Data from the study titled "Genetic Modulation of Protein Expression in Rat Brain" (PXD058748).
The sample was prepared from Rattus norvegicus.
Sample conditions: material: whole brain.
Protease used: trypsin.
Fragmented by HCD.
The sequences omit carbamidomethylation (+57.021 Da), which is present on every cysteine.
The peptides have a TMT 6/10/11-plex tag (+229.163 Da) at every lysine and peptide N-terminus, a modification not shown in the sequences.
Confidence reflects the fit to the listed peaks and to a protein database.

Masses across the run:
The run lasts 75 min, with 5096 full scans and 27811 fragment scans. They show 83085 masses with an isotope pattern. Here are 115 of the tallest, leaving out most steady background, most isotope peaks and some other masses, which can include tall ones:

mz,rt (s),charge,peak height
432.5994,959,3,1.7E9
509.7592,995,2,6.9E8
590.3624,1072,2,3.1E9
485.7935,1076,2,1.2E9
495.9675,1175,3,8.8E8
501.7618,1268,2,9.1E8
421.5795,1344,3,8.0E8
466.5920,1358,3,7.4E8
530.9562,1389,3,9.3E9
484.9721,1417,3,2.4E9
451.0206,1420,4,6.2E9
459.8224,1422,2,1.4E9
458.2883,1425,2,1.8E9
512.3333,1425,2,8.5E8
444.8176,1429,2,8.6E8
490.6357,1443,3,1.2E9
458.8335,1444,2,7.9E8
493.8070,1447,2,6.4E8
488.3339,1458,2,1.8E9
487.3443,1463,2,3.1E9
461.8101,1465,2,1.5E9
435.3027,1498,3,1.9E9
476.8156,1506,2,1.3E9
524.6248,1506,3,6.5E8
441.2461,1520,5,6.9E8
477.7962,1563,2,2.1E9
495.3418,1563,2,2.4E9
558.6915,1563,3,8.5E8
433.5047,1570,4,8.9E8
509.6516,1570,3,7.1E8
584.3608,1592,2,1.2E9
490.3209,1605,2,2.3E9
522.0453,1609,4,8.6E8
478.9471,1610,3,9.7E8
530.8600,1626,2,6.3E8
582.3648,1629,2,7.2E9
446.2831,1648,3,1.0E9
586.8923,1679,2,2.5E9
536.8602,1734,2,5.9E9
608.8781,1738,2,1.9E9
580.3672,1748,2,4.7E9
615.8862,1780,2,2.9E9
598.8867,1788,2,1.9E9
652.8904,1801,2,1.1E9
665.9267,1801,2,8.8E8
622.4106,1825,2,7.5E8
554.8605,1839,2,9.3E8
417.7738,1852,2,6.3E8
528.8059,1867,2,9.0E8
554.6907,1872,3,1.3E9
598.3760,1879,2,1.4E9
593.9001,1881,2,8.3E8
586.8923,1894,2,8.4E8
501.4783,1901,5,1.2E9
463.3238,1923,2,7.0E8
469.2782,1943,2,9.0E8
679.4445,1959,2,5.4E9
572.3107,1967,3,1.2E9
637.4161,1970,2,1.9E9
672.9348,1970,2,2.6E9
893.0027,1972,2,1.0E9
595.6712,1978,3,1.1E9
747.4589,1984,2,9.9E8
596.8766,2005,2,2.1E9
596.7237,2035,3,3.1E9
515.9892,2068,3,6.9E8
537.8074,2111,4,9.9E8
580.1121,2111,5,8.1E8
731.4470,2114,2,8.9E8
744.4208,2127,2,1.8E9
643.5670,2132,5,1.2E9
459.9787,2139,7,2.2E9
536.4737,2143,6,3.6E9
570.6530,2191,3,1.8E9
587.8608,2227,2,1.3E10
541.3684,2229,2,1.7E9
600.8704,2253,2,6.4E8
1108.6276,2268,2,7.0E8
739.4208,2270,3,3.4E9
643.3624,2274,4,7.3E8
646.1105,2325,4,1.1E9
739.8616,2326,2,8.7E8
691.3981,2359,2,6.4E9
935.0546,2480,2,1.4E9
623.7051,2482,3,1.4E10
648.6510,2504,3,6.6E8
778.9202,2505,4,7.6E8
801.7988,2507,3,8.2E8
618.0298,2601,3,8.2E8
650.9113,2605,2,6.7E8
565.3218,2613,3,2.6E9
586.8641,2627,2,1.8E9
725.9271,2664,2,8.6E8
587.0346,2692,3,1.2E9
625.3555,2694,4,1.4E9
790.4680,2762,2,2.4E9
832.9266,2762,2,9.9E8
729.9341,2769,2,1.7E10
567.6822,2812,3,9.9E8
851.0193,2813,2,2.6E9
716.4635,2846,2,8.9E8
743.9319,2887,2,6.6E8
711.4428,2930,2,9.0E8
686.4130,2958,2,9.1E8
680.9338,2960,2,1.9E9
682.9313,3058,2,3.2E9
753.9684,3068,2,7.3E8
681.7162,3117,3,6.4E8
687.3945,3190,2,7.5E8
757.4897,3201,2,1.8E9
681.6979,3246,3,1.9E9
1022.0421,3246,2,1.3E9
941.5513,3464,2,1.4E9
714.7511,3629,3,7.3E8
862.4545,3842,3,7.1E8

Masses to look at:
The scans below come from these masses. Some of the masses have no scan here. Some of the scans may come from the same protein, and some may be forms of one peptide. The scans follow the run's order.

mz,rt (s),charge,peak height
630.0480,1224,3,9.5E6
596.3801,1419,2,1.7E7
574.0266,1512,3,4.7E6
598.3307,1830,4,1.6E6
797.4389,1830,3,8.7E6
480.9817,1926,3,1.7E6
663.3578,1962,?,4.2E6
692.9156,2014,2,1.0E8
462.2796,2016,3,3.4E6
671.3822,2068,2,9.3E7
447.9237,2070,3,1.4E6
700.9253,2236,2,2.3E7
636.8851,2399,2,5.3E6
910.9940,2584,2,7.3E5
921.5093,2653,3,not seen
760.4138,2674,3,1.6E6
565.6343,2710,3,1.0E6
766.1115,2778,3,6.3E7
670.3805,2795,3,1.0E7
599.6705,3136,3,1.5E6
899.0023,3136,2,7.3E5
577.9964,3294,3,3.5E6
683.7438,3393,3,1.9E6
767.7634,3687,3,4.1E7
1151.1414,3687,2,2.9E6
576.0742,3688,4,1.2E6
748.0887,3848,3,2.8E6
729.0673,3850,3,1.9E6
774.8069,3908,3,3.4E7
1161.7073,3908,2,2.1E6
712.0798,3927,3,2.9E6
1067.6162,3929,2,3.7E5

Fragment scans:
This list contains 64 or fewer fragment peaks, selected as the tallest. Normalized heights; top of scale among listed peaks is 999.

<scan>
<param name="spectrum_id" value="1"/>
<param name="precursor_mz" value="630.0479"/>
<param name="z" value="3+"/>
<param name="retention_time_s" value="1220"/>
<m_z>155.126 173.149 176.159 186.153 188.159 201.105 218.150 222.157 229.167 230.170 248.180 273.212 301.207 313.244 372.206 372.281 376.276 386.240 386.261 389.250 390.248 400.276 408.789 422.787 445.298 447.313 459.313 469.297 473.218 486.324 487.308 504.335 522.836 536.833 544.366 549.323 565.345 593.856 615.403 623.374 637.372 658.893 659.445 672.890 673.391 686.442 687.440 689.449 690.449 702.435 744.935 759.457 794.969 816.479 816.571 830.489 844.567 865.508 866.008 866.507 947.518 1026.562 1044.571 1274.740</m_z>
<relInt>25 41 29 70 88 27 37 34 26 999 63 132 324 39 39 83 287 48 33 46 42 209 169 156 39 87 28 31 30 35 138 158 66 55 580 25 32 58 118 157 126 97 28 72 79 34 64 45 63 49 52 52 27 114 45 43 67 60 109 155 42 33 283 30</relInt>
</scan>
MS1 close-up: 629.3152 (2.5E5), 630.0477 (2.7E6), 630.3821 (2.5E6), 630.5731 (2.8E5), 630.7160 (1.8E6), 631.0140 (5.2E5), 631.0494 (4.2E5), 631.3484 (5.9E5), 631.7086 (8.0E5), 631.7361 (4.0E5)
Call: AVSKPMGGSAPAK (prob. 0.99)
From: Cytoskeleton-associated protein 5 (Ckap5, A0A8I6ALB1)
Fragment matches: 230.170 [intact tag] | 273.212 [a1] | 301.207 [b1] | 372.281 [a2] | 376.276 [y1] | 400.276 [b2] | 422.787 [b4²⁺] | 445.298 [internal-SK] | 447.313 [y2] | 459.313 [a3] | 469.297 [b3-H2O] | 487.308 [b3] | 536.833 [b6²⁺] | 544.366 [y3] | 565.345 [b7²⁺] | 593.856 [b8²⁺] | 615.403 [y4] | 637.372 [b9²⁺] | 672.890 [b10²⁺] | 673.391 [internal-SKPM] | 702.435 [y5] | 744.935 [y11²⁺] | 759.457 [y6] | 816.479 [y7] | 816.571 [a4] | 844.567 [b4] | 947.518 [y8] | 1026.562 [y9-H2O] | 1044.571 [y9]

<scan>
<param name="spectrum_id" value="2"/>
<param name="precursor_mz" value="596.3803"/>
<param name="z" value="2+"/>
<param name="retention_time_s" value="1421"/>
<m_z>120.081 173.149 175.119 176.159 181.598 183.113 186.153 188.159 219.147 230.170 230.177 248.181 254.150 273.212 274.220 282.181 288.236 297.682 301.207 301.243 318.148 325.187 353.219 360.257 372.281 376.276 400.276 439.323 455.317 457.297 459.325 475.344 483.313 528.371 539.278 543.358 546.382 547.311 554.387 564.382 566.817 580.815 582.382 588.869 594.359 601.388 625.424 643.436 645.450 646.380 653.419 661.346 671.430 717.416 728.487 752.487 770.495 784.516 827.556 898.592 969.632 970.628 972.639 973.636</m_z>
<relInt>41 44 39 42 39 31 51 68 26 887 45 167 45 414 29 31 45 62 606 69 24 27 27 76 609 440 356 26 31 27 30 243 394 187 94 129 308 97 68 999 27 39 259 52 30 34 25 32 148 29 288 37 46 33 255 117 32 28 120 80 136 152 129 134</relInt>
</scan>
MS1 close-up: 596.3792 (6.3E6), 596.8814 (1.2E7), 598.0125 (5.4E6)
Call: AVM(+15.99)VAVK (prob. 0.99)
From: Isoleucine--tRNA ligase, cytoplasmic (Iars1, F1LS86)
Fragment matches: 230.170 [intact tag] | 273.212 [a1] | 301.207 [b1] | 318.148 [internal-M(+15.99)VA] | 372.281 [a2] | 376.276 [y1] | 400.276 [b2] | 475.344 [y2] | 483.313 [b3-CH4SO] | 528.371 [y3-H2O] | 546.382 [y3] | 547.311 [b3] | 564.382 [precursor-CH4SO²⁺] | 582.382 [b4-CH4SO] | 645.450 [y4] | 646.380 [b4] | 653.419 [b5-CH4SO] | 717.416 [b5] | 728.487 [y5-CH4SO] | 752.487 [b6-CH4SO] | 827.556 [y6-CH4SO]

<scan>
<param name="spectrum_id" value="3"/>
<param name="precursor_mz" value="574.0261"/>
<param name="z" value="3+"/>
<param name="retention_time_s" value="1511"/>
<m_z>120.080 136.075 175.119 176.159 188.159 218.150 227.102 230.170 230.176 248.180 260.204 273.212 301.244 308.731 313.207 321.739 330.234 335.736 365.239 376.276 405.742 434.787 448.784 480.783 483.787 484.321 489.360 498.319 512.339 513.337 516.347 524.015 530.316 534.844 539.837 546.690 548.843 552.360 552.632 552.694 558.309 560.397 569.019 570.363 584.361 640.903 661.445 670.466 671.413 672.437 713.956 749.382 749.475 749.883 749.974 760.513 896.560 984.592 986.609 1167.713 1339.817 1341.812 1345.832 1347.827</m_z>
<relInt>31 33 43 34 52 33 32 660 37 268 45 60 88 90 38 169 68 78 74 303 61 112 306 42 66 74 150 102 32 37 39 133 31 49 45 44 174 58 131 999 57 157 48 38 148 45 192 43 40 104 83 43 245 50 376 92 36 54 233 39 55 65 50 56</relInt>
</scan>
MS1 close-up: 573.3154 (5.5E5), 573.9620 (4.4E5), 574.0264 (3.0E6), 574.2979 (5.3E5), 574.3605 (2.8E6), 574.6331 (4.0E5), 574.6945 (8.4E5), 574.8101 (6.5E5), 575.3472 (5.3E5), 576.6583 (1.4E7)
Call: M(+15.99)KPEVTALK (prob. 0.99)
From: ethanolamine kinase (Etnk1, A6IMX1)
Fragment matches: 230.170 [intact tag] | 376.276 [y1] | 480.783 [b4²⁺] | 489.360 [y2] | 530.316 [b5²⁺] | 552.694 [precursor-CH4SO³⁺] | 560.397 [y3] | 661.445 [y4] | 670.466 [b2-CH4SO] | 672.437 [y8²⁺] | 760.513 [y5] | 896.560 [b4-CH4SO] | 986.609 [y7] | 1167.713 [b7-CH4SO]

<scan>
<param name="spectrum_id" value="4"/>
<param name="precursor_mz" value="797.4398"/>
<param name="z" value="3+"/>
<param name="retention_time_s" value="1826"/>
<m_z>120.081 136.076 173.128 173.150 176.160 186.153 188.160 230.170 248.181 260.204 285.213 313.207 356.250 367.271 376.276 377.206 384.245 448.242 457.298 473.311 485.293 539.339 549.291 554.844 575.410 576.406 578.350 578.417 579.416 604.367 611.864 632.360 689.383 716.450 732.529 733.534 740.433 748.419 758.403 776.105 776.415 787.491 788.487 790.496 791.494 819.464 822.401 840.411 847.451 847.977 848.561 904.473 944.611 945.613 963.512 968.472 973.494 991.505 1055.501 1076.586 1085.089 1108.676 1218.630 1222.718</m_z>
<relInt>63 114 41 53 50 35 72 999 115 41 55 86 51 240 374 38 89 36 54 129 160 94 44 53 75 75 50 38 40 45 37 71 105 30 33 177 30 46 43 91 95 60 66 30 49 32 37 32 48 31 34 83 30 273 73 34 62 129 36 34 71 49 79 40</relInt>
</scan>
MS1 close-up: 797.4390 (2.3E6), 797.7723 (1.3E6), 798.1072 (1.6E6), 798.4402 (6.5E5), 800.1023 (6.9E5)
Call: M(+15.99)ATFGSAGSINYPDKK (prob. 0.99)
From: SLIT-ROBO Rho GTPase activating protein 3 (Srgap3, A0A8I6GHT9)
Fragment matches: 120.081 [imm F] | 136.076 [imm Y] | 230.170 [intact tag] | 367.271 [y2²⁺] | 376.276 [y1] | 377.206 [b1] | 384.245 [b2-CH4SO] | 448.242 [b2] | 473.311 [y4²⁺] | 485.293 [b3-CH4SO] | 549.291 [b3] | 554.844 [y5²⁺] | 611.864 [y6²⁺] | 632.360 [b4-CH4SO] | 689.383 [b5-CH4SO] | 733.534 [y2] | 740.433 [y9²⁺] | 776.105 [precursor-CH4SO³⁺] | 776.415 [b6-CH4SO] | 819.464 [y11²⁺] | 822.401 [b6-H2O] | 840.411 [b6] | 847.451 [b7-CH4SO] | 847.977 [y12²⁺] | 848.561 [y3] | 904.473 [b8-CH4SO] | 945.613 [y4] | 968.472 [b8] | 991.505 [b9-CH4SO] | 1055.501 [b9] | 1108.676 [y5] | 1218.630 [b11-CH4SO] | 1222.718 [y6]

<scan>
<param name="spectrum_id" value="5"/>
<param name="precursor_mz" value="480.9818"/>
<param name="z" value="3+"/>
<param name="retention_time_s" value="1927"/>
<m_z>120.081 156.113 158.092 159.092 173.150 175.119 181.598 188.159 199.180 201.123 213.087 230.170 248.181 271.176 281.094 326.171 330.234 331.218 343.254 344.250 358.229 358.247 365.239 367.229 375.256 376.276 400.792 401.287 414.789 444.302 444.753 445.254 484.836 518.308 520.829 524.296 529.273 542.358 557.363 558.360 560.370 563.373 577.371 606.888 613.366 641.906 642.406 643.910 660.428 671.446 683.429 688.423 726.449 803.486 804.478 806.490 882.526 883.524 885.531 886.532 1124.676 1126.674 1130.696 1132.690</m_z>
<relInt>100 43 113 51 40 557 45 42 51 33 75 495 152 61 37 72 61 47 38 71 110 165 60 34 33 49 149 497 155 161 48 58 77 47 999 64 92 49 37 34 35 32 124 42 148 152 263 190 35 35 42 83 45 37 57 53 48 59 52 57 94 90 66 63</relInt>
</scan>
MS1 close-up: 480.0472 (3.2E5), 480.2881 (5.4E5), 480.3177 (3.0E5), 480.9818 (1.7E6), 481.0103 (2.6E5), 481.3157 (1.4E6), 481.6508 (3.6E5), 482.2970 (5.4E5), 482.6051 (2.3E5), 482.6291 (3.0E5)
Call: QKLPDLLR (prob. 0.99)
From: CCR4-NOT transcription complex, subunit 1 (Cnot1, G3V7M0)
Fragment matches: 158.092 [y1-NH3] | 175.119 [y1] | 213.087 [internal-PD] | 230.170 [intact tag] | 271.176 [y2-NH3] | 326.171 [internal-LPD] | 330.234 [a1] | 358.229 [b1] | 358.247 [b2²⁺] | 401.287 [y3] | 414.789 [b3²⁺] | 520.829 [b5²⁺] | 542.358 [y7²⁺] | 577.371 [b6²⁺] | 613.366 [y5] | 683.429 [internal-KLPD] | 726.449 [y6]

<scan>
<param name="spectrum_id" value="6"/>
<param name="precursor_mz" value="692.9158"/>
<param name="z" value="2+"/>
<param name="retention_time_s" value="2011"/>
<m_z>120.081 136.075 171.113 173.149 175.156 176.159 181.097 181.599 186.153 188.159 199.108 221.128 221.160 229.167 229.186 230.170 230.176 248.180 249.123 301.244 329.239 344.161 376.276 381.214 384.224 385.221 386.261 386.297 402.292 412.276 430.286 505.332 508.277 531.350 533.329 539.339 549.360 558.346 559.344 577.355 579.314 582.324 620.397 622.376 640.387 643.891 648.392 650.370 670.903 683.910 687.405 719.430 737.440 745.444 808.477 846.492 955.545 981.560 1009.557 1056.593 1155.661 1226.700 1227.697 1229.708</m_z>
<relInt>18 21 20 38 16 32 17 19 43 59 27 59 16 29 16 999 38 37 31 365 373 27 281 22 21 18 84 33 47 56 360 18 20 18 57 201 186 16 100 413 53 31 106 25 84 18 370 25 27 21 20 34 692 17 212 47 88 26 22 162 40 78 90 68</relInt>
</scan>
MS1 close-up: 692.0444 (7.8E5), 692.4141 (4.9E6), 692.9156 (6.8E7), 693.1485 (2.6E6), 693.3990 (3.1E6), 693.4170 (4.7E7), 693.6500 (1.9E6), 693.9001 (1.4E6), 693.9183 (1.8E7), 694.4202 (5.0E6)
Call: VTFAPTYK (prob. 0.99)
From: Synaptojanin-1 (Synj1, Q62910)
Fragment matches: 120.081 [imm F] | 136.075 [imm Y] | 171.113 [internal-PT-CO] | 181.097 [internal-PT-H2O] | 199.108 [internal-PT] | 221.128 [internal-TF-CO] | 230.170 [intact tag] | 249.123 [internal-TF] | 301.244 [a1] | 329.239 [b1] | 376.276 [y1] | 402.292 [a2] | 412.276 [b2-H2O] | 430.286 [b2] | 539.339 [y2] | 549.360 [a3] | 559.344 [b3-H2O] | 577.355 [b3] | 620.397 [a4] | 622.376 [y3-H2O] | 640.387 [y3] | 648.392 [b4] | 683.910 [precursor-H2O²⁺] | 719.430 [y4-H2O] | 737.440 [y4] | 745.444 [b5] | 808.477 [y5] | 846.492 [b6] | 955.545 [y6] | 981.560 [a7] | 1009.557 [b7] | 1056.593 [y7]

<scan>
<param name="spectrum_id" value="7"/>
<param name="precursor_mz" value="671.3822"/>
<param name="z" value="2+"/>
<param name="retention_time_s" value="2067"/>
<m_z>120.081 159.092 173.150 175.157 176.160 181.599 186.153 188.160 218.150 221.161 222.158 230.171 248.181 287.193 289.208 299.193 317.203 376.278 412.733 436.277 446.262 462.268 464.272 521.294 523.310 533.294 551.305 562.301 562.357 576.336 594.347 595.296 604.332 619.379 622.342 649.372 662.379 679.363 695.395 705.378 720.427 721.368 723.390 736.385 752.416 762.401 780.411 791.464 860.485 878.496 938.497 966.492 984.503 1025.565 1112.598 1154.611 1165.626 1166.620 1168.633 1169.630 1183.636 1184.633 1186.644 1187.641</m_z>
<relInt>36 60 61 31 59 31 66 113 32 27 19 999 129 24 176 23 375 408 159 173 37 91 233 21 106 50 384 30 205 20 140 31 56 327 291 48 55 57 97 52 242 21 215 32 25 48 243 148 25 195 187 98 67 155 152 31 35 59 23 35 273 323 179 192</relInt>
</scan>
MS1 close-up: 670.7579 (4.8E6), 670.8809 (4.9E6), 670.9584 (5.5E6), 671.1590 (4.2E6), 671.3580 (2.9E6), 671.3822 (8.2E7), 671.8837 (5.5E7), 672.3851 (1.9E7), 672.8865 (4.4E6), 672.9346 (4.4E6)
Call: SFSATGWK (prob. 0.99)
From: Kynurenine--oxoglutarate transaminase 1 (Kyat1, Q08415)
Fragment matches: 120.081 [imm F] | 159.092 [imm W] | 230.171 [intact tag] | 289.208 [a1] | 317.203 [b1] | 376.278 [y1] | 436.277 [a2] | 446.262 [b2-H2O] | 464.272 [b2] | 523.310 [a3] | 533.294 [b3-H2O] | 551.305 [b3] | 562.357 [y2] | 594.347 [a4] | 604.332 [b4-H2O] | 619.379 [y3] | 622.342 [b4] | 662.379 [precursor-H2O²⁺] | 695.395 [a5] | 705.378 [b5-H2O] | 720.427 [y4] | 723.390 [b5] | 752.416 [a6] | 762.401 [b6-H2O] | 780.411 [b6] | 791.464 [y5] | 860.485 [y6-H2O] | 878.496 [y6] | 938.497 [a7] | 966.492 [b7] | 1025.565 [y7]

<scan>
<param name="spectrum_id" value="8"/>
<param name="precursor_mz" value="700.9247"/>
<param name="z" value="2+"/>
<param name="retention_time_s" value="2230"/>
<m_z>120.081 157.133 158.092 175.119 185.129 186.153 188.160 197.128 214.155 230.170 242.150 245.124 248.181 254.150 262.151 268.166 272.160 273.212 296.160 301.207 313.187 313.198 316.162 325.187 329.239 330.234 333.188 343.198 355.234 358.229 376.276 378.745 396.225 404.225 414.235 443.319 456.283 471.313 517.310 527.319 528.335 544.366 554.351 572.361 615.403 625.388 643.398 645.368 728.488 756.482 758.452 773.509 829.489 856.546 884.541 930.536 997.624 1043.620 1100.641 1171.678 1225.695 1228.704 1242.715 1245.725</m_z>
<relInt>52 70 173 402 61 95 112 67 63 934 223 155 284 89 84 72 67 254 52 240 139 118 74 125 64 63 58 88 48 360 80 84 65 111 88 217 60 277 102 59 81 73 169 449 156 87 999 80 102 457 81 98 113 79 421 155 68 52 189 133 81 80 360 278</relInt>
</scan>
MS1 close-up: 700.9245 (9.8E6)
Call: AGLTALQLAASR (prob. 0.99)
From: Ankyrin repeat domain 63 (Ankrd63, A0A8I6AAG2)
Fragment matches: 157.133 [internal-AL-CO] | 158.092 [y1-NH3] | 175.119 [y1] | 185.129 [internal-AL] | 214.155 [internal-LQ-CO] | 230.170 [intact tag] | 242.150 [internal-LQ] | 245.124 [y2-NH3] | 254.150 [internal-GLT-H2O] | 262.151 [y2] | 272.160 [internal-GLT] | 273.212 [a1] | 301.207 [b1] | 313.187 [internal-ALQ] | 316.162 [y3-NH3] | 330.234 [a2] | 333.188 [y3] | 343.198 [internal-GLTA] | 355.234 [internal-LQL] | 358.229 [b2] | 404.225 [y4] | 414.235 [internal-TALQ] | 443.319 [a3] | 471.313 [b3] | 517.310 [y5] | 544.366 [a4] | 554.351 [b4-H2O] | 572.361 [b4] | 615.403 [a5] | 625.388 [b5-H2O] | 643.398 [b5] | 645.368 [y6] | 728.488 [a6] | 756.482 [b6] | 758.452 [y7] | 829.489 [y8] | 856.546 [a7] | 884.541 [b7] | 930.536 [y9] | 997.624 [b8] | 1043.620 [y10] | 1100.641 [y11]

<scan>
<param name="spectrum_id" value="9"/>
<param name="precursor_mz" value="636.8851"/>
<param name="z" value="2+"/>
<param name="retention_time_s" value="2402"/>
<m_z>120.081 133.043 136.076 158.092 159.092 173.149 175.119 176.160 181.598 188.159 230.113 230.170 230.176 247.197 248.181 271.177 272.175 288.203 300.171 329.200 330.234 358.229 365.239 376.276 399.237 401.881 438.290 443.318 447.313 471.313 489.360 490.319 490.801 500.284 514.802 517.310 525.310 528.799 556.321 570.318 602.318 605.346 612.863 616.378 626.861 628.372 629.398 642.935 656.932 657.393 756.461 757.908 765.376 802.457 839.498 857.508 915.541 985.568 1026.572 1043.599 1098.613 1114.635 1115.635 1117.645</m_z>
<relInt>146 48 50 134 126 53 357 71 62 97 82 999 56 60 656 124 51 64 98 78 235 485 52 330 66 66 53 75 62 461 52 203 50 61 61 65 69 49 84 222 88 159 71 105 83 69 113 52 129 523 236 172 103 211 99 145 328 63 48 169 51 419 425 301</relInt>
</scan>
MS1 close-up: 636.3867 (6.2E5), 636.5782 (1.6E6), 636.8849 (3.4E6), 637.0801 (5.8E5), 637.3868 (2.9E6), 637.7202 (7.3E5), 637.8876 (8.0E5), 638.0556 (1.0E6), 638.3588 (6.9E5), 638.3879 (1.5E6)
Call: QLWVTQLR (prob. 0.99)
From: Oxysterol-binding protein (Osbpl10, F1LWM8)
Fragment matches: 158.092 [y1-NH3] | 159.092 [imm W] | 175.119 [y1] | 230.170 [intact tag] | 271.177 [y2-NH3] | 288.203 [y2] | 330.234 [a1] | 358.229 [b1] | 399.237 [y3-NH3] | 443.318 [a2] | 471.313 [b2] | 500.284 [y4-NH3] | 517.310 [y4] | 616.378 [y5] | 628.372 [precursor-NH3²⁺] | 629.398 [a3] | 657.393 [b3] | 756.461 [b4] | 802.457 [y6] | 839.498 [b5-H2O] | 857.508 [b5] | 915.541 [y7] | 985.568 [b6]

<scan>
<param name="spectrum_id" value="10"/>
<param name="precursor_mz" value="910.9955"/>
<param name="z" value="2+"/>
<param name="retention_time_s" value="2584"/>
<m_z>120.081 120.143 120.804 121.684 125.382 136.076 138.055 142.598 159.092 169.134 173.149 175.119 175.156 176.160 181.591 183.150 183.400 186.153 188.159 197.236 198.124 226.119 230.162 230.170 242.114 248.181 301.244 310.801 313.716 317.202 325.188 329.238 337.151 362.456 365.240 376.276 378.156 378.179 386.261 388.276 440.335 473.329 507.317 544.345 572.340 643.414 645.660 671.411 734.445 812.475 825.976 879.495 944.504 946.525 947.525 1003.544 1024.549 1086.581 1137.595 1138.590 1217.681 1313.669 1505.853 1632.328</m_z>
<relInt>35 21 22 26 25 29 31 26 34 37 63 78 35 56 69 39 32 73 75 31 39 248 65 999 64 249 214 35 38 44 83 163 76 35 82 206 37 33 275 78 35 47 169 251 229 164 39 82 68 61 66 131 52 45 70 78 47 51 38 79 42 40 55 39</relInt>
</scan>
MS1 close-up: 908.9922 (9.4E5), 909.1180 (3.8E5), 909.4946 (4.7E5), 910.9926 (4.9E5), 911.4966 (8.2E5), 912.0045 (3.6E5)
Call: VGWVM(+15.99)GPDNIMK (prob. 0.99)
From: Kynurenine--oxoglutarate transaminase 1 (Kyat1, Q08415)
Fragment matches: 159.092 [imm W] | 230.170 [intact tag] | 301.244 [a1] | 329.238 [b1] | 376.276 [y1] | 386.261 [b2] | 507.317 [y2] | 544.345 [a3] | 572.340 [b3] | 643.414 [a4] | 671.411 [b4] | 734.445 [y4] | 946.525 [y6] | 1003.544 [y7] | 1086.581 [y8-CH4SO] | 1137.595 [b9-CH4SO]

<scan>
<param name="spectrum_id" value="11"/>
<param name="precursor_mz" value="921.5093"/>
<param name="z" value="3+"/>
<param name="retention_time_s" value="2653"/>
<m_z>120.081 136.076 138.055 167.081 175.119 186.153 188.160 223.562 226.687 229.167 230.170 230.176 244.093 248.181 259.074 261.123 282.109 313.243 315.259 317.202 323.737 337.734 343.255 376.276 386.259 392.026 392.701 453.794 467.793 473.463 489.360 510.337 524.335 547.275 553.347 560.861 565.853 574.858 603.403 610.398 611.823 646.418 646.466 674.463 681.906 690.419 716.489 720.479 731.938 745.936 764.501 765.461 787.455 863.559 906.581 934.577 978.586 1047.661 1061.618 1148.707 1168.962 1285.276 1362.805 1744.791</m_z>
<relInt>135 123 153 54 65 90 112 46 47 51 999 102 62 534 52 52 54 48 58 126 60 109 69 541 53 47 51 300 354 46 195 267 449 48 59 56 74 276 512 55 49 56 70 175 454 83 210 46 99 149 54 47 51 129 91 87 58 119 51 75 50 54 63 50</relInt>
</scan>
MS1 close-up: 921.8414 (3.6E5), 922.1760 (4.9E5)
Call: SKPYLTVDQM(+15.99)M(+15.99)DFINLK (prob. 0.99)
From: 1-phosphatidylinositol 4,5-bisphosphate phosphodiesterase beta-1 (Plcb1, P10687)
Fragment matches: 120.081 [imm F] | 136.076 [imm Y] | 230.170 [intact tag] | 244.093 [internal-DQ] | 261.123 [internal-PY] | 317.202 [b1] | 337.734 [b2²⁺] | 376.276 [y1] | 386.259 [b3²⁺] | 467.793 [b4²⁺] | 489.360 [y2] | 524.335 [b5²⁺] | 565.853 [b6-H2O²⁺] | 574.858 [b6²⁺] | 603.403 [y3] | 646.466 [a2] | 674.463 [b2] | 681.906 [b8²⁺] | 716.489 [y4] | 745.936 [b9²⁺] | 863.559 [y5] | 906.581 [a4] | 934.577 [b4] | 978.586 [y6] | 1047.661 [b5] | 1061.618 [y7-CH4SO] | 1148.707 [b6] | 1362.805 [b8]

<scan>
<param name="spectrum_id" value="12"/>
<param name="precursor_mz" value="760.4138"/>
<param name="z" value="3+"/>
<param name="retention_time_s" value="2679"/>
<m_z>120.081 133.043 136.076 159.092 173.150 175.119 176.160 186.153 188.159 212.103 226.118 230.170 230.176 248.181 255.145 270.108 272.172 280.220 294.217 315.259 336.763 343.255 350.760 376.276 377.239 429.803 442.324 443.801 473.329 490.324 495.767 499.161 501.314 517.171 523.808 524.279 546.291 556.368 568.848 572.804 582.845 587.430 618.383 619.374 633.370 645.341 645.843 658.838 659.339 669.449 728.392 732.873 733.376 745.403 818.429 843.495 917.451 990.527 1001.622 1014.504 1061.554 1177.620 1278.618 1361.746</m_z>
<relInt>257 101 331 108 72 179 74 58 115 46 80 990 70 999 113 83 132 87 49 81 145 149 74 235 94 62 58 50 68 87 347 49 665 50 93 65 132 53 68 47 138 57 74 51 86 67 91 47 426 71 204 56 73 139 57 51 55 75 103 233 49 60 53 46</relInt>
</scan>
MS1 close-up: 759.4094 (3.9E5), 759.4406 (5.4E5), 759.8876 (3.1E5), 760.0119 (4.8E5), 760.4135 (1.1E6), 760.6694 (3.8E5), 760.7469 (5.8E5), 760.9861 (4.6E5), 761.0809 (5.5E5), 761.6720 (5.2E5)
Call: KIWDYTPGDCSILPR (prob. 0.99)
From: Sorbin and SH3 domain containing 1 (Sorbs1, A0ABK0LDC1)
Fragment matches: 133.043 [imm C(cam)] | 136.076 [imm Y] | 159.092 [imm W] | 175.119 [y1] | 230.170 [intact tag] | 255.145 [y2-NH3] | 270.108 [internal-PGD] | 272.172 [y2] | 294.217 [b1²⁺] | 350.760 [b2²⁺] | 443.801 [b3²⁺] | 501.314 [b4²⁺] | 517.171 [internal-PGDCS] | 582.845 [b5²⁺] | 587.430 [b1] | 633.370 [b6²⁺] | 745.403 [y6] | 917.451 [y8] | 1001.622 [b4] | 1014.504 [y9] | 1278.618 [y11]

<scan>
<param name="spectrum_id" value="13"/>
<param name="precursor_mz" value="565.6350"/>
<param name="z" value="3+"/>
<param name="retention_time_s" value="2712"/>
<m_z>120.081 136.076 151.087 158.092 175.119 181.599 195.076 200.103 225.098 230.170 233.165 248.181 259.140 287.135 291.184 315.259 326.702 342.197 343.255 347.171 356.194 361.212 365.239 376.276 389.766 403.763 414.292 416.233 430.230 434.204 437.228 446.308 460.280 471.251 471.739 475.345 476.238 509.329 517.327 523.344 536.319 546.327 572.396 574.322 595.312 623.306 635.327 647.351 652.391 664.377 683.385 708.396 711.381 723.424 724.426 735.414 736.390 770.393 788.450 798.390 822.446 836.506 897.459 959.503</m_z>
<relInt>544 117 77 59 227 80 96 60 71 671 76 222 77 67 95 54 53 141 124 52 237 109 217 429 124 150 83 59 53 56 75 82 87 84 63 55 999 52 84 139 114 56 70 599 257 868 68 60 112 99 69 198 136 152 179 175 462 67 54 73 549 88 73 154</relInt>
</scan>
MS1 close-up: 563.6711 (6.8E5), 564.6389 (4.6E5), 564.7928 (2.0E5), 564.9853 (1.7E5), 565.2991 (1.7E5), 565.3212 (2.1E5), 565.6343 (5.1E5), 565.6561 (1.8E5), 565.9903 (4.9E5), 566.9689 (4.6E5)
Call: MDFIHSAQFLTR (prob. 0.99)
From: TBC1 domain family member 14 (Tbc1d14, Q5CD77)
Fragment matches: 120.081 [imm F] | 158.092 [y1-NH3] | 175.119 [y1] | 200.103 [internal-AQ] | 225.098 [internal-HS] | 230.170 [intact tag] | 259.140 [y2-NH3] | 287.135 [internal-SAQ] | 347.171 [internal-AQF] | 361.212 [b1] | 434.204 [internal-SAQF] | 437.228 [b5²⁺] | 471.251 [y8-H2O²⁺] | 471.739 [b6-H2O²⁺] | 476.238 [b2] | 536.319 [y4] | 595.312 [a3] | 623.306 [b3] | 647.351 [y5-NH3] | 664.377 [y5] | 708.396 [a4] | 735.414 [y6] | 736.390 [b4] | 822.446 [y7] | 959.503 [y8]

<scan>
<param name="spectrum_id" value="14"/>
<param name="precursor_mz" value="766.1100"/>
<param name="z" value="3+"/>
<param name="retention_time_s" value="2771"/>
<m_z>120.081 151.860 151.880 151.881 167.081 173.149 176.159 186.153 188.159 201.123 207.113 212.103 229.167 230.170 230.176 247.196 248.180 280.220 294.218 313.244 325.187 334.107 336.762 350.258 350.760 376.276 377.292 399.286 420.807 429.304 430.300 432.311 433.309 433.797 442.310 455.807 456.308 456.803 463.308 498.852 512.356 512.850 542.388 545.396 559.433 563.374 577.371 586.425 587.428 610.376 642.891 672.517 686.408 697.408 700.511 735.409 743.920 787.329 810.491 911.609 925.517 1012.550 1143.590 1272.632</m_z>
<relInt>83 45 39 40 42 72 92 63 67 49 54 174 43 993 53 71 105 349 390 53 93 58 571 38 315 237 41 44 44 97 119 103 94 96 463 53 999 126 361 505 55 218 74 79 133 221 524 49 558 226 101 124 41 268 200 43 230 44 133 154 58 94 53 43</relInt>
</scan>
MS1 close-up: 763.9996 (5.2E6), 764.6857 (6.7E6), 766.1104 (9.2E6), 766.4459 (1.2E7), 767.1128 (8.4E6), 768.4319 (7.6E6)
Call: KIPNIEMSDLSFSK (prob. 0.99)
From: Beta-2-microglobulin (B2m, P07151)
Fragment matches: 120.081 [imm F] | 201.123 [internal-LS] | 212.103 [internal-PN] | 230.170 [intact tag] | 294.218 [b1²⁺] | 325.187 [internal-IPN] | 334.107 [internal-MSD] | 350.760 [b2²⁺] | 376.276 [y1] | 399.286 [b3²⁺] | 456.308 [b4²⁺] | 463.308 [y2] | 512.850 [b5²⁺] | 559.433 [a1] | 577.371 [b6²⁺] | 587.428 [b1] | 610.376 [y3] | 642.891 [b7²⁺] | 672.517 [a2] | 686.408 [b8²⁺] | 697.408 [y4] | 700.511 [b2] | 735.409 [b9-NH3²⁺] | 743.920 [b9²⁺] | 810.491 [y5] | 911.609 [b4] | 925.517 [y6] | 1012.550 [y7] | 1143.590 [y8] | 1272.632 [y9]

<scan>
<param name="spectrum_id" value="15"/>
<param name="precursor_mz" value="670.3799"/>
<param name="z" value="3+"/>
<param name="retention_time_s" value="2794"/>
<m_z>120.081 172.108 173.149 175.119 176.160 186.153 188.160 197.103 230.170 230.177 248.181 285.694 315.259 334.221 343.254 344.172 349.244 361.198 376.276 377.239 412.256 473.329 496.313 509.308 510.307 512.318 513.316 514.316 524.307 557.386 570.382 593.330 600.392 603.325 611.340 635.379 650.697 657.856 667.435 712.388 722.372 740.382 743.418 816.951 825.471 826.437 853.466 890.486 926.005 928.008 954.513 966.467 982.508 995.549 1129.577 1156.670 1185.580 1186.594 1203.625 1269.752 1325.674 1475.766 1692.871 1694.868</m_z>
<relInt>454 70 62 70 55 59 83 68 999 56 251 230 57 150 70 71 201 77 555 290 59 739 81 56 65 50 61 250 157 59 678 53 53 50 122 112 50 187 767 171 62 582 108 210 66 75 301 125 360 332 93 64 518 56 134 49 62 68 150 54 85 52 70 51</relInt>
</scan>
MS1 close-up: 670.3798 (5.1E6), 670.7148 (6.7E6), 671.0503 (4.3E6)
Call: FFSELEFGRPPPK (prob. 0.99)
From: Sorbin and SH3 domain containing 1 (Sorbs1, A0ABK0LDC1)
Fragment matches: 120.081 [imm F] | 230.170 [intact tag] | 285.694 [y3²⁺] | 334.221 [y4²⁺] | 349.244 [a1] | 361.198 [internal-FGR] | 376.276 [y1] | 377.239 [b1] | 473.329 [y2] | 496.313 [a2] | 514.316 [y7²⁺] | 524.307 [b2] | 570.382 [y3] | 593.330 [b3-H2O] | 611.340 [b3] | 635.379 [y9²⁺] | 667.435 [y4] | 712.388 [a4] | 722.372 [b4-H2O] | 740.382 [b4] | 743.418 [y11²⁺] | 816.951 [y12²⁺] | 825.471 [a5] | 853.466 [b5] | 954.513 [a6] | 982.508 [b6] | 1129.577 [b7] | 1156.670 [y8] | 1186.594 [b8] | 1269.752 [y9] | 1325.674 [b9-NH3]

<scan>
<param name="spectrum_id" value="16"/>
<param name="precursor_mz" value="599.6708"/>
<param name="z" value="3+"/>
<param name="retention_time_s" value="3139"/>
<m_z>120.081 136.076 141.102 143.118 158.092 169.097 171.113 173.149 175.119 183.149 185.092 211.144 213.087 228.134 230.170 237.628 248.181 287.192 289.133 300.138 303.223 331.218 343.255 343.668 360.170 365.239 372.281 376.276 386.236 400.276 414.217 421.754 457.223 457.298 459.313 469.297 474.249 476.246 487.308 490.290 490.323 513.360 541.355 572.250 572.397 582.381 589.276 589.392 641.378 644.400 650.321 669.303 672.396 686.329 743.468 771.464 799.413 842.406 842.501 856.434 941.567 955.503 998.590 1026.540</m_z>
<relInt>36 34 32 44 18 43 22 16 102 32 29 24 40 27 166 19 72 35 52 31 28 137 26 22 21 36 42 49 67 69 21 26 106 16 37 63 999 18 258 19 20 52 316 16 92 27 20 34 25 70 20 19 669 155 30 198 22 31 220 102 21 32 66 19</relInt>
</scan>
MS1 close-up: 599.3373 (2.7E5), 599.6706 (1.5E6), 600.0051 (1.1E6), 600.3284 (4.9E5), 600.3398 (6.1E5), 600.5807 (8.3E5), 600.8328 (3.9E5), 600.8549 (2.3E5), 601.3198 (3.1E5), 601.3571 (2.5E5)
Call: TPLMVAVGLPDPAMR (prob. 0.99)
From: Ankyrin repeat domain 63 (Ankrd63, A0A8I6AAG2)
Fragment matches: 141.102 [internal-PA-CO] | 143.118 [internal-VA-CO] | 158.092 [y1-NH3] | 169.097 [internal-PA] | 171.113 [internal-VA] | 175.119 [y1] | 183.149 [internal-PL-CO] | 185.092 [internal-PD-CO] | 211.144 [internal-PL] | 213.087 [internal-PD] | 228.134 [internal-AVG] | 230.170 [intact tag] | 237.628 [y4²⁺] | 289.133 [y2-NH3] | 300.138 [internal-PAM] | 303.223 [a1] | 331.218 [b1] | 343.668 [y6²⁺] | 360.170 [y3-NH3] | 400.276 [a2] | 457.223 [y4-NH3] | 474.249 [y4] | 513.360 [a3] | 541.355 [b3] | 572.250 [y5-NH3] | 589.276 [y5] | 644.400 [a4] | 669.303 [y6-NH3] | 672.396 [b4] | 686.329 [y6] | 743.468 [a5] | 771.464 [b5] | 799.413 [y7] | 842.501 [b6] | 856.434 [y8] | 941.567 [b7] | 955.503 [y9] | 998.590 [b8] | 1026.540 [y10]

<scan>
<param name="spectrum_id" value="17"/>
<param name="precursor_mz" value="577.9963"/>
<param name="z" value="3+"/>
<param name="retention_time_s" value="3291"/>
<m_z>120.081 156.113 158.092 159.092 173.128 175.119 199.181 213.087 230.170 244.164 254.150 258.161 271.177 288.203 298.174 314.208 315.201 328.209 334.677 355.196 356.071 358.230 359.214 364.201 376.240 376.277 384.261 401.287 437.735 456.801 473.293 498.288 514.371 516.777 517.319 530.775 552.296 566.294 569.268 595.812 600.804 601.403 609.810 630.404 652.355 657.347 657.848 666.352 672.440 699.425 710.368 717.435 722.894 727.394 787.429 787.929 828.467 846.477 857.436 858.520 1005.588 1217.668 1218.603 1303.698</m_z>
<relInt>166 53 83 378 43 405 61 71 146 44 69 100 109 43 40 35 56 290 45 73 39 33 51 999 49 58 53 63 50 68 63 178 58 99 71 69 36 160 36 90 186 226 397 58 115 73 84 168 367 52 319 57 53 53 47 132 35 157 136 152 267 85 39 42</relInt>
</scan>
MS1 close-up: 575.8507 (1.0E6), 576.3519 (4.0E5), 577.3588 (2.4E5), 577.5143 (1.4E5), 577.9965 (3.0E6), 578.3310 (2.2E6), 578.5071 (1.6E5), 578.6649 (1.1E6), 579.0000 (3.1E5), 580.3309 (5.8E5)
Call: ERPDFWASLLLR (prob. 0.99)
From: Leucine rich repeat containing 75A (Lrrc75a, A0ABK0MAP6)
Fragment matches: 120.081 [imm F] | 158.092 [y1-NH3] | 159.092 [imm W] | 175.119 [y1] | 213.087 [internal-PD] | 230.170 [intact tag] | 258.161 [b2²⁺] | 271.177 [y2-NH3] | 288.203 [y2] | 298.174 [b3-NH3²⁺] | 314.208 [internal-SLL] | 328.209 [y6-NH3²⁺] | 355.196 [b4-H2O²⁺] | 359.214 [b1] | 364.201 [b4²⁺] | 384.261 [y3-NH3] | 401.287 [y3] | 437.735 [b5²⁺] | 498.288 [b2-NH3] | 514.371 [y4] | 530.775 [b6²⁺] | 552.296 [y9-NH3²⁺] | 566.294 [b7²⁺] | 600.804 [b8-H2O²⁺] | 601.403 [y5] | 609.810 [b8²⁺] | 657.347 [b9-H2O²⁺] | 657.848 [b9-H2O²⁺ M+1] | 666.352 [b9²⁺] | 672.440 [y6] | 710.368 [b4-NH3] | 722.894 [b10²⁺] | 727.394 [b4] | 857.436 [b5-NH3] | 858.520 [y7] | 1005.588 [y8] | 1217.668 [y10] | 1218.603 [b8]

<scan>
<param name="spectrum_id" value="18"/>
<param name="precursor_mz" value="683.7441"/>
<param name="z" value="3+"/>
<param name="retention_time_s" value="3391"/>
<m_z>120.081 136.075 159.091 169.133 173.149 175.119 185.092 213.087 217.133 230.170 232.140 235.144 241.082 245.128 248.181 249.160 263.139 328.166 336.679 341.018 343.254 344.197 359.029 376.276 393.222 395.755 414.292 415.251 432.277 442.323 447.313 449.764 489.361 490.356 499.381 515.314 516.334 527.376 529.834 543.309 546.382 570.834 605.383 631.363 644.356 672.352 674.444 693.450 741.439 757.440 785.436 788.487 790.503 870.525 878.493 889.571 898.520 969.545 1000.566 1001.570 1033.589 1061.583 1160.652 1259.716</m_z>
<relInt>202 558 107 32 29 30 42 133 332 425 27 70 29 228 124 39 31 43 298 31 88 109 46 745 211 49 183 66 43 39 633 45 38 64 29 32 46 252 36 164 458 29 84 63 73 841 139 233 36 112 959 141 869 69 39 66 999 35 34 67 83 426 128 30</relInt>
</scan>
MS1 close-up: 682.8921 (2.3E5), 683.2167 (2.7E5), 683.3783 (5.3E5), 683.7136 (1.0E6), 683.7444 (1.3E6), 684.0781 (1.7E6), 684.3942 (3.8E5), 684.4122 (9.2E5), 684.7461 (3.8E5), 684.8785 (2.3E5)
Call: GQQELLYVVPFVAK (prob. 0.99)
From: CCR4-NOT transcription complex, subunit 1 (Cnot1, G3V7M0)
Fragment matches: 120.081 [imm F] | 136.075 [imm Y] | 217.133 [internal-PF-CO] | 230.170 [intact tag] | 235.144 [internal-YV-CO] | 245.128 [internal-PF] | 263.139 [internal-YV] | 344.197 [internal-VPF] | 376.276 [y1] | 395.755 [y5²⁺] | 415.251 [b2] | 447.313 [y2] | 515.314 [a3] | 543.309 [b3] | 546.382 [y3] | 644.356 [a4] | 672.352 [b4] | 693.450 [y4] | 757.440 [a5] | 785.436 [b5] | 790.503 [y5] | 870.525 [a6] | 889.571 [y6] | 898.520 [b6] | 1033.589 [a7] | 1061.583 [b7] | 1160.652 [b8] | 1259.716 [b9]

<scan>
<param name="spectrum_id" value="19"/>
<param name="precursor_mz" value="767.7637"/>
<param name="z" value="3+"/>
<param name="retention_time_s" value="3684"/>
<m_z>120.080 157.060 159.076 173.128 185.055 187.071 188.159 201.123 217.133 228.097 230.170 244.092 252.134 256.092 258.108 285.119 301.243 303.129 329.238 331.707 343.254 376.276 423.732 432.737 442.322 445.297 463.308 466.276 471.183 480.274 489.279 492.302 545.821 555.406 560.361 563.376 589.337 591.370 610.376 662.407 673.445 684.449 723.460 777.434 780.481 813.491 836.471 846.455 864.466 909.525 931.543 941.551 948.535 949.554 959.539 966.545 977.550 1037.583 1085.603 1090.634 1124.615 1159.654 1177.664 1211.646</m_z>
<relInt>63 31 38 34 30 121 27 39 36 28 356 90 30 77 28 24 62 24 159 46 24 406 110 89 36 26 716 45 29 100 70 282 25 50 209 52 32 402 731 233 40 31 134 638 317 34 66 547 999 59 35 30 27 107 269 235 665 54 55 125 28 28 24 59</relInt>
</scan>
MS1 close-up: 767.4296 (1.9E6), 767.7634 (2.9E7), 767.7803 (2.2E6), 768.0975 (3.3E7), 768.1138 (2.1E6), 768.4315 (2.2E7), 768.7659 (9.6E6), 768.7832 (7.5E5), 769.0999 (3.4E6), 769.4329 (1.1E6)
Call: VYVADSLISSAGEGLFSK (prob. 0.99)
From: Histone-lysine N-methyltransferase SETD7 (Setd7, A0A8I6A0F7)
Fragment matches: 120.080 [imm F] | 159.076 [internal-SA] | 173.128 [internal-SL-CO] | 187.071 [internal-AD] | 201.123 [internal-SL] | 230.170 [intact tag] | 244.092 [internal-GEG] | 258.108 [internal-AGE] | 301.243 [a1] | 303.129 [internal-SSAG] | 329.238 [b1] | 376.276 [y1] | 445.297 [y2-H2O] | 463.308 [y2] | 492.302 [b2] | 563.376 [a3] | 591.370 [b3] | 610.376 [y3] | 662.407 [b4] | 723.460 [y4] | 777.434 [b5] | 780.481 [y5] | 836.471 [a6] | 846.455 [b6-H2O] | 864.466 [b6] | 909.525 [y6] | 948.535 [y7-H2O] | 949.554 [a7] | 959.539 [b7-H2O] | 966.545 [y7] | 977.550 [b7] | 1037.583 [y8] | 1090.634 [b8] | 1124.615 [y9] | 1159.654 [b9-H2O] | 1177.664 [b9] | 1211.646 [y10]
Apparently also in the isolation window: LVIEEQSGPFIWIPSK/3 at m/z 767.78, with 442.322 [b2] | 555.406 [b3] | 560.361 [y3] | 673.445 [y4] | 684.449 [b4] | 813.491 [b5] | 941.551 [b6] | 1085.603 [b8]

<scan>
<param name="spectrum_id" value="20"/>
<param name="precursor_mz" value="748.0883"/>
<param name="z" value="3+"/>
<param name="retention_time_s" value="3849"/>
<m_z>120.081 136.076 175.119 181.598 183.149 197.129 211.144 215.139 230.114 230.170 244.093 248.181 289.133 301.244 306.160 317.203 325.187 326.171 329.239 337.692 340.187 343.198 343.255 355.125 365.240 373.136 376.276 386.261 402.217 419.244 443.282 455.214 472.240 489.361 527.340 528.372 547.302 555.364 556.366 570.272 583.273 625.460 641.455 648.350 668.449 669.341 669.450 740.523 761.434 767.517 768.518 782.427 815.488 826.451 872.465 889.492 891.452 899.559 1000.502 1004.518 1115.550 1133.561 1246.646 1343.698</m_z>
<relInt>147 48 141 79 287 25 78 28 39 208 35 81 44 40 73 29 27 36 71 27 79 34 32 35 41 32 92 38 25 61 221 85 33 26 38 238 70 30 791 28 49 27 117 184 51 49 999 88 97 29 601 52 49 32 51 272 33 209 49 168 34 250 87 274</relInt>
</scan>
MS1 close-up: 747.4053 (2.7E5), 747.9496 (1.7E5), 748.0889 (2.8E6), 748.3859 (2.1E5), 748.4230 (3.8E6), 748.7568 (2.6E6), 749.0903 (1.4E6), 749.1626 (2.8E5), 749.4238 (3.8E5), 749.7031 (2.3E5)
Call: VGGILVMPIEDQLTQIMR (prob. 0.99)
From: Protein-L-isoaspartate O-methyltransferase domain-containing protein 1 (Pcmtd1, A0A8I5YBY9)
Fragment matches: 175.119 [y1] | 183.149 [internal-PI-CO] | 197.129 [internal-LT-H2O] | 211.144 [internal-PI] | 215.139 [internal-LT] | 230.114 [internal-TQ] | 230.170 [intact tag] | 244.093 [internal-DQ] | 289.133 [y2-NH3] | 301.244 [a1] | 306.160 [y2] | 325.187 [internal-QLT-H2O] | 329.239 [b1] | 340.187 [internal-PIE] | 343.198 [internal-QLT] | 355.125 [internal-EDQ-H2O] | 373.136 [internal-EDQ] | 386.261 [b2] | 402.217 [y3-NH3] | 419.244 [y3] | 443.282 [b3] | 455.214 [internal-PIED] | 528.372 [a4] | 547.302 [y4] | 556.366 [b4] | 583.273 [internal-PIEDQ] | 641.455 [a5] | 648.350 [y5] | 669.450 [b5] | 740.523 [a6] | 761.434 [y6] | 768.518 [b6] | 872.465 [y7-NH3] | 889.492 [y7] | 899.559 [b7] | 1004.518 [y8] | 1115.550 [y9-H2O] | 1133.561 [y9] | 1246.646 [y10] | 1343.698 [y11]

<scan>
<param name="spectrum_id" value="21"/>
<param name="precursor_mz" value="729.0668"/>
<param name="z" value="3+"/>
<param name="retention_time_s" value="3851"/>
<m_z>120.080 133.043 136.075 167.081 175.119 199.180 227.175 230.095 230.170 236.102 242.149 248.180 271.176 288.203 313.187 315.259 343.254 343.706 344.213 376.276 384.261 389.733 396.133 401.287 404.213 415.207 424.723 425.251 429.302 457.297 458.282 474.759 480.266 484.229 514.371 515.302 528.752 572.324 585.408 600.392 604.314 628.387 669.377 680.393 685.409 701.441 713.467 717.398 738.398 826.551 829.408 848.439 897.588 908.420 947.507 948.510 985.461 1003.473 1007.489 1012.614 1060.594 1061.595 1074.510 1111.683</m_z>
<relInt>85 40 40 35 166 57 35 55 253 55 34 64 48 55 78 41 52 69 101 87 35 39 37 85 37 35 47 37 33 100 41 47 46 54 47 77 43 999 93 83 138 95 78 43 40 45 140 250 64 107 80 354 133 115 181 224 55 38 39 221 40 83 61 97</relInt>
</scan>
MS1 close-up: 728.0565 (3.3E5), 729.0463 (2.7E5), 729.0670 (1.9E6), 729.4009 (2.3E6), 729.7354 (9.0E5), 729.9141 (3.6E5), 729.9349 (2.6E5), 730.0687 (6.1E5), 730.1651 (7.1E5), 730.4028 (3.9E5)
Call: NLDPCSSAVDALQALLLR (prob. 0.99)
From: Maestro heat-like repeat family member 1 (Mroh1, A0A0G2JV05)
Fragment matches: 133.043 [imm C(cam)] | 175.119 [y1] | 199.180 [internal-LL-CO] | 227.175 [internal-LL] | 230.170 [intact tag] | 242.149 [internal-LQ] | 271.176 [y2-NH3] | 288.203 [y2] | 313.187 [internal-ALQ] | 344.213 [b1] | 384.261 [y3-NH3] | 401.287 [y3] | 429.302 [a2] | 457.297 [b2] | 514.371 [y4] | 572.324 [b3] | 585.408 [y5] | 669.377 [b4] | 713.467 [y6] | 826.551 [y7] | 829.408 [b5] | 897.588 [y8] | 985.461 [b7-H2O] | 1003.473 [b7] | 1012.614 [y9] | 1074.510 [b8] | 1111.683 [y10]

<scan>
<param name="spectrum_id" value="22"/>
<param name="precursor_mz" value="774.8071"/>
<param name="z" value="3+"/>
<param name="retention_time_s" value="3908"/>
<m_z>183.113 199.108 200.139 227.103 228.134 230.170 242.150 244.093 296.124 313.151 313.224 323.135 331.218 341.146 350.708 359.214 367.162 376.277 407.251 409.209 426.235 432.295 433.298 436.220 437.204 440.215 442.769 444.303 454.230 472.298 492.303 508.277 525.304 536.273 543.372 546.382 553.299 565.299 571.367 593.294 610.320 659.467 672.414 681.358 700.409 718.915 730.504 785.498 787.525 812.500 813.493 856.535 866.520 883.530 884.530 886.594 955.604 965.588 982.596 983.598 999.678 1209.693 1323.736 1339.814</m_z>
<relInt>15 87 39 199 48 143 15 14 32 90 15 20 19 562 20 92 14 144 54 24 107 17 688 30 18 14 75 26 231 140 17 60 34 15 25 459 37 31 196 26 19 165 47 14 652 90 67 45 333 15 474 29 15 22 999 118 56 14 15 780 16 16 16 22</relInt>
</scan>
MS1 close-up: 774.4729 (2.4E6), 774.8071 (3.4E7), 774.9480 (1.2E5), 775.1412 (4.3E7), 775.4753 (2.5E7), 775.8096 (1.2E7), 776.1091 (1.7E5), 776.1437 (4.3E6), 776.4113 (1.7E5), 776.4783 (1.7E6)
Call: ELVEIAVPENLVGAILGK (prob. 0.99)
From: NOVA alternative splicing regulator 2 (Nova2, F1M4H5)
Fragment matches: 199.108 [internal-PE-CO] | 200.139 [internal-NL-CO] | 227.103 [internal-PE] | 228.134 [internal-NL] | 230.170 [intact tag] | 242.150 [internal-GAI] | 244.093 [internal-EN] | 323.135 [internal-PEN-H2O] | 331.218 [a1] | 341.146 [internal-PEN] | 359.214 [b1] | 376.277 [y1] | 433.298 [y2] | 440.215 [internal-VPEN] | 444.303 [a2] | 454.230 [internal-PENL] | 472.298 [b2] | 543.372 [a3] | 546.382 [y3] | 553.299 [internal-PENLV] | 571.367 [b3] | 610.320 [internal-PENLVG] | 659.467 [y4] | 672.414 [a4] | 700.409 [b4] | 730.504 [y5] | 785.498 [a5] | 787.525 [y6] | 813.493 [b5] | 856.535 [a6] | 866.520 [b6-H2O] | 884.530 [b6] | 886.594 [y7] | 955.604 [a7] | 965.588 [b7-H2O] | 982.596 [y17²⁺] | 983.598 [b7] | 999.678 [y8] | 1209.693 [b9] | 1323.736 [b10] | 1339.814 [y11]

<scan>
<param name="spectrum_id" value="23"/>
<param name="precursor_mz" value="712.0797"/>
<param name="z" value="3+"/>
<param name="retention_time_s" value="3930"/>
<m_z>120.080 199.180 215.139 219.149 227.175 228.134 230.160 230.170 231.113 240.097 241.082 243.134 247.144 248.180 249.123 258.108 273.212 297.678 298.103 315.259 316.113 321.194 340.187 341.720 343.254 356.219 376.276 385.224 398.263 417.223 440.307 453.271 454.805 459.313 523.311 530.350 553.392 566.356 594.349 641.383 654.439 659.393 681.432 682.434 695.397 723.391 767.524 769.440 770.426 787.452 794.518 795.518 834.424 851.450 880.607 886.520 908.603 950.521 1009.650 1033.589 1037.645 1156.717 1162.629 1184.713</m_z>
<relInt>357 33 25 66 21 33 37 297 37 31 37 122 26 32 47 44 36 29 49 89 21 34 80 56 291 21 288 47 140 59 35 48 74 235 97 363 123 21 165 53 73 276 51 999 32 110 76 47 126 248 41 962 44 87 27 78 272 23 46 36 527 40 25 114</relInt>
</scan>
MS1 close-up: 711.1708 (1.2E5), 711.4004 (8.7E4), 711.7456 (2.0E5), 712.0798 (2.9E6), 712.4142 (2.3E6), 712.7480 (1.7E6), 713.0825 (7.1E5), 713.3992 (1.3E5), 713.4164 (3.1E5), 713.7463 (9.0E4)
Call: LPLEILEFVQEAM(+15.99)K (prob. 0.99)
From: 1-phosphatidylinositol 4,5-bisphosphate phosphodiesterase beta-1 (Plcb1, P10687)
Fragment matches: 120.080 [imm F] | 199.180 [internal-IL-CO] | 215.139 [internal-LE-CO] | 219.149 [internal-FV-CO] | 227.175 [internal-IL] | 228.134 [internal-VQ] | 230.170 [intact tag] | 240.097 [internal-QE-H2O] | 243.134 [internal-LE] | 247.144 [internal-FV] | 258.108 [internal-QE] | 297.678 [y3²⁺] | 315.259 [a1] | 340.187 [internal-PLE] | 343.254 [b1] | 356.219 [internal-LEI] | 376.276 [y1] | 417.223 [y5-H2O²⁺] | 440.307 [b2] | 453.271 [internal-PLEI] | 459.313 [y2-CH4SO] | 523.311 [y2] | 530.350 [y3-CH4SO] | 553.392 [b3] | 566.356 [internal-PLEIL] | 594.349 [y3] | 654.439 [a4] | 659.393 [y4-CH4SO] | 682.434 [b4] | 695.397 [internal-PLEILE] | 723.391 [y4] | 767.524 [a5] | 787.452 [y5-CH4SO] | 795.518 [b5] | 834.424 [y5-NH3] | 851.450 [y5] | 880.607 [a6] | 886.520 [y6-CH4SO] | 908.603 [b6] | 950.521 [y6] | 1009.650 [a7] | 1033.589 [y7-CH4SO] | 1037.645 [b7] | 1156.717 [a8] | 1162.629 [y8-CH4SO] | 1184.713 [b8]

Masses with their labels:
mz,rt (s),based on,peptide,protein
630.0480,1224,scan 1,AVSKPMGGSAPAK,Ckap5
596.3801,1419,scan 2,AVM(+15.99)VAVK,Iars1
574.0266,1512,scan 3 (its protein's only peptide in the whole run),M(+15.99)KPEVTALK,Etnk1 (rests on one peptide)
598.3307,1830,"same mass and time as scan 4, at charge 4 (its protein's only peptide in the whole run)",M(+15.99)ATFGSAGSINYPDKK,Srgap3 (rests on one peptide)
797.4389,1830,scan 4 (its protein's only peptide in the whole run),M(+15.99)ATFGSAGSINYPDKK,Srgap3 (rests on one peptide)
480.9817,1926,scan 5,QKLPDLLR,Cnot1
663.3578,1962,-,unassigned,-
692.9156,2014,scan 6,VTFAPTYK,Synj1
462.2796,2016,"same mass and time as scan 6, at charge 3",VTFAPTYK,Synj1
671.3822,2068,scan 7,SFSATGWK,Kyat1
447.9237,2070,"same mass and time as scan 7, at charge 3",SFSATGWK,Kyat1
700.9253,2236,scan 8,AGLTALQLAASR,Ankrd63
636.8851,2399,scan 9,QLWVTQLR,Osbpl10
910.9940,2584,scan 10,VGWVM(+15.99)GPDNIMK,Kyat1
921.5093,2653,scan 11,SKPYLTVDQM(+15.99)M(+15.99)DFINLK,Plcb1
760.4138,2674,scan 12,KIWDYTPGDCSILPR,Sorbs1
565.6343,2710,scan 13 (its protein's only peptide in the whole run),MDFIHSAQFLTR,Tbc1d14 (rests on one peptide)
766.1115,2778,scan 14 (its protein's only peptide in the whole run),KIPNIEMSDLSFSK,B2m (rests on one peptide)
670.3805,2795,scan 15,FFSELEFGRPPPK,Sorbs1
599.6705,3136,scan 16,TPLMVAVGLPDPAMR,Ankrd63
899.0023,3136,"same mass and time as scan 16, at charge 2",TPLMVAVGLPDPAMR,Ankrd63
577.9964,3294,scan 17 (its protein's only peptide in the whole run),ERPDFWASLLLR,Lrrc75a (rests on one peptide)
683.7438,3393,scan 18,GQQELLYVVPFVAK,Cnot1
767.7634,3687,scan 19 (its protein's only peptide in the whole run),VYVADSLISSAGEGLFSK,Setd7 (rests on one peptide)
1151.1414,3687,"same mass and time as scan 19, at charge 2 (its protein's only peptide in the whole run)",VYVADSLISSAGEGLFSK,Setd7 (rests on one peptide)
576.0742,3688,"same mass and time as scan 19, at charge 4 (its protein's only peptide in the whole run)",VYVADSLISSAGEGLFSK,Setd7 (rests on one peptide)
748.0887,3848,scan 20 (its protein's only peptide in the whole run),VGGILVMPIEDQLTQIMR,Pcmtd1 (rests on one peptide)
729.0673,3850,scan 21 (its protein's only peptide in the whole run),NLDPCSSAVDALQALLLR,Mroh1 (rests on one peptide)
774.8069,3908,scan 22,ELVEIAVPENLVGAILGK,Nova2
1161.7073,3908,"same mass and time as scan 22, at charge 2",ELVEIAVPENLVGAILGK,Nova2
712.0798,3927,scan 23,LPLEILEFVQEAM(+15.99)K,Plcb1
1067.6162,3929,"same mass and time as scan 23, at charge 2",LPLEILEFVQEAM(+15.99)K,Plcb1

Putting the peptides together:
- Scans 5 and 18: 2 peptides of CCR4-NOT transcription complex, subunit 1 (Cnot1, G3V7M0). These scans cover residues 151-158 and 1228-1241 of its 2376 residues.
- Scans 7 and 10: 2 peptides of Kynurenine--oxoglutarate transaminase 1 (Kyat1, Q08415). These scans cover residues 248-267 of its 423 residues.
- Scans 8 and 16: 2 peptides of Ankyrin repeat domain 63 (Ankrd63, A0A8I6AAG2). These scans cover residues 49-63 and 153-164 of its 390 residues.
- Scans 11 and 23: 2 peptides of 1-phosphatidylinositol 4,5-bisphosphate phosphodiesterase beta-1 (Plcb1, P10687). These scans cover residues 236-252 and 1157-1170 of its 1216 residues.
- Scans 12 and 15: 2 peptides of Sorbin and SH3 domain containing 1 (Sorbs1, A0ABK0LDC1). These scans cover residues 399-426 of its 1623 residues.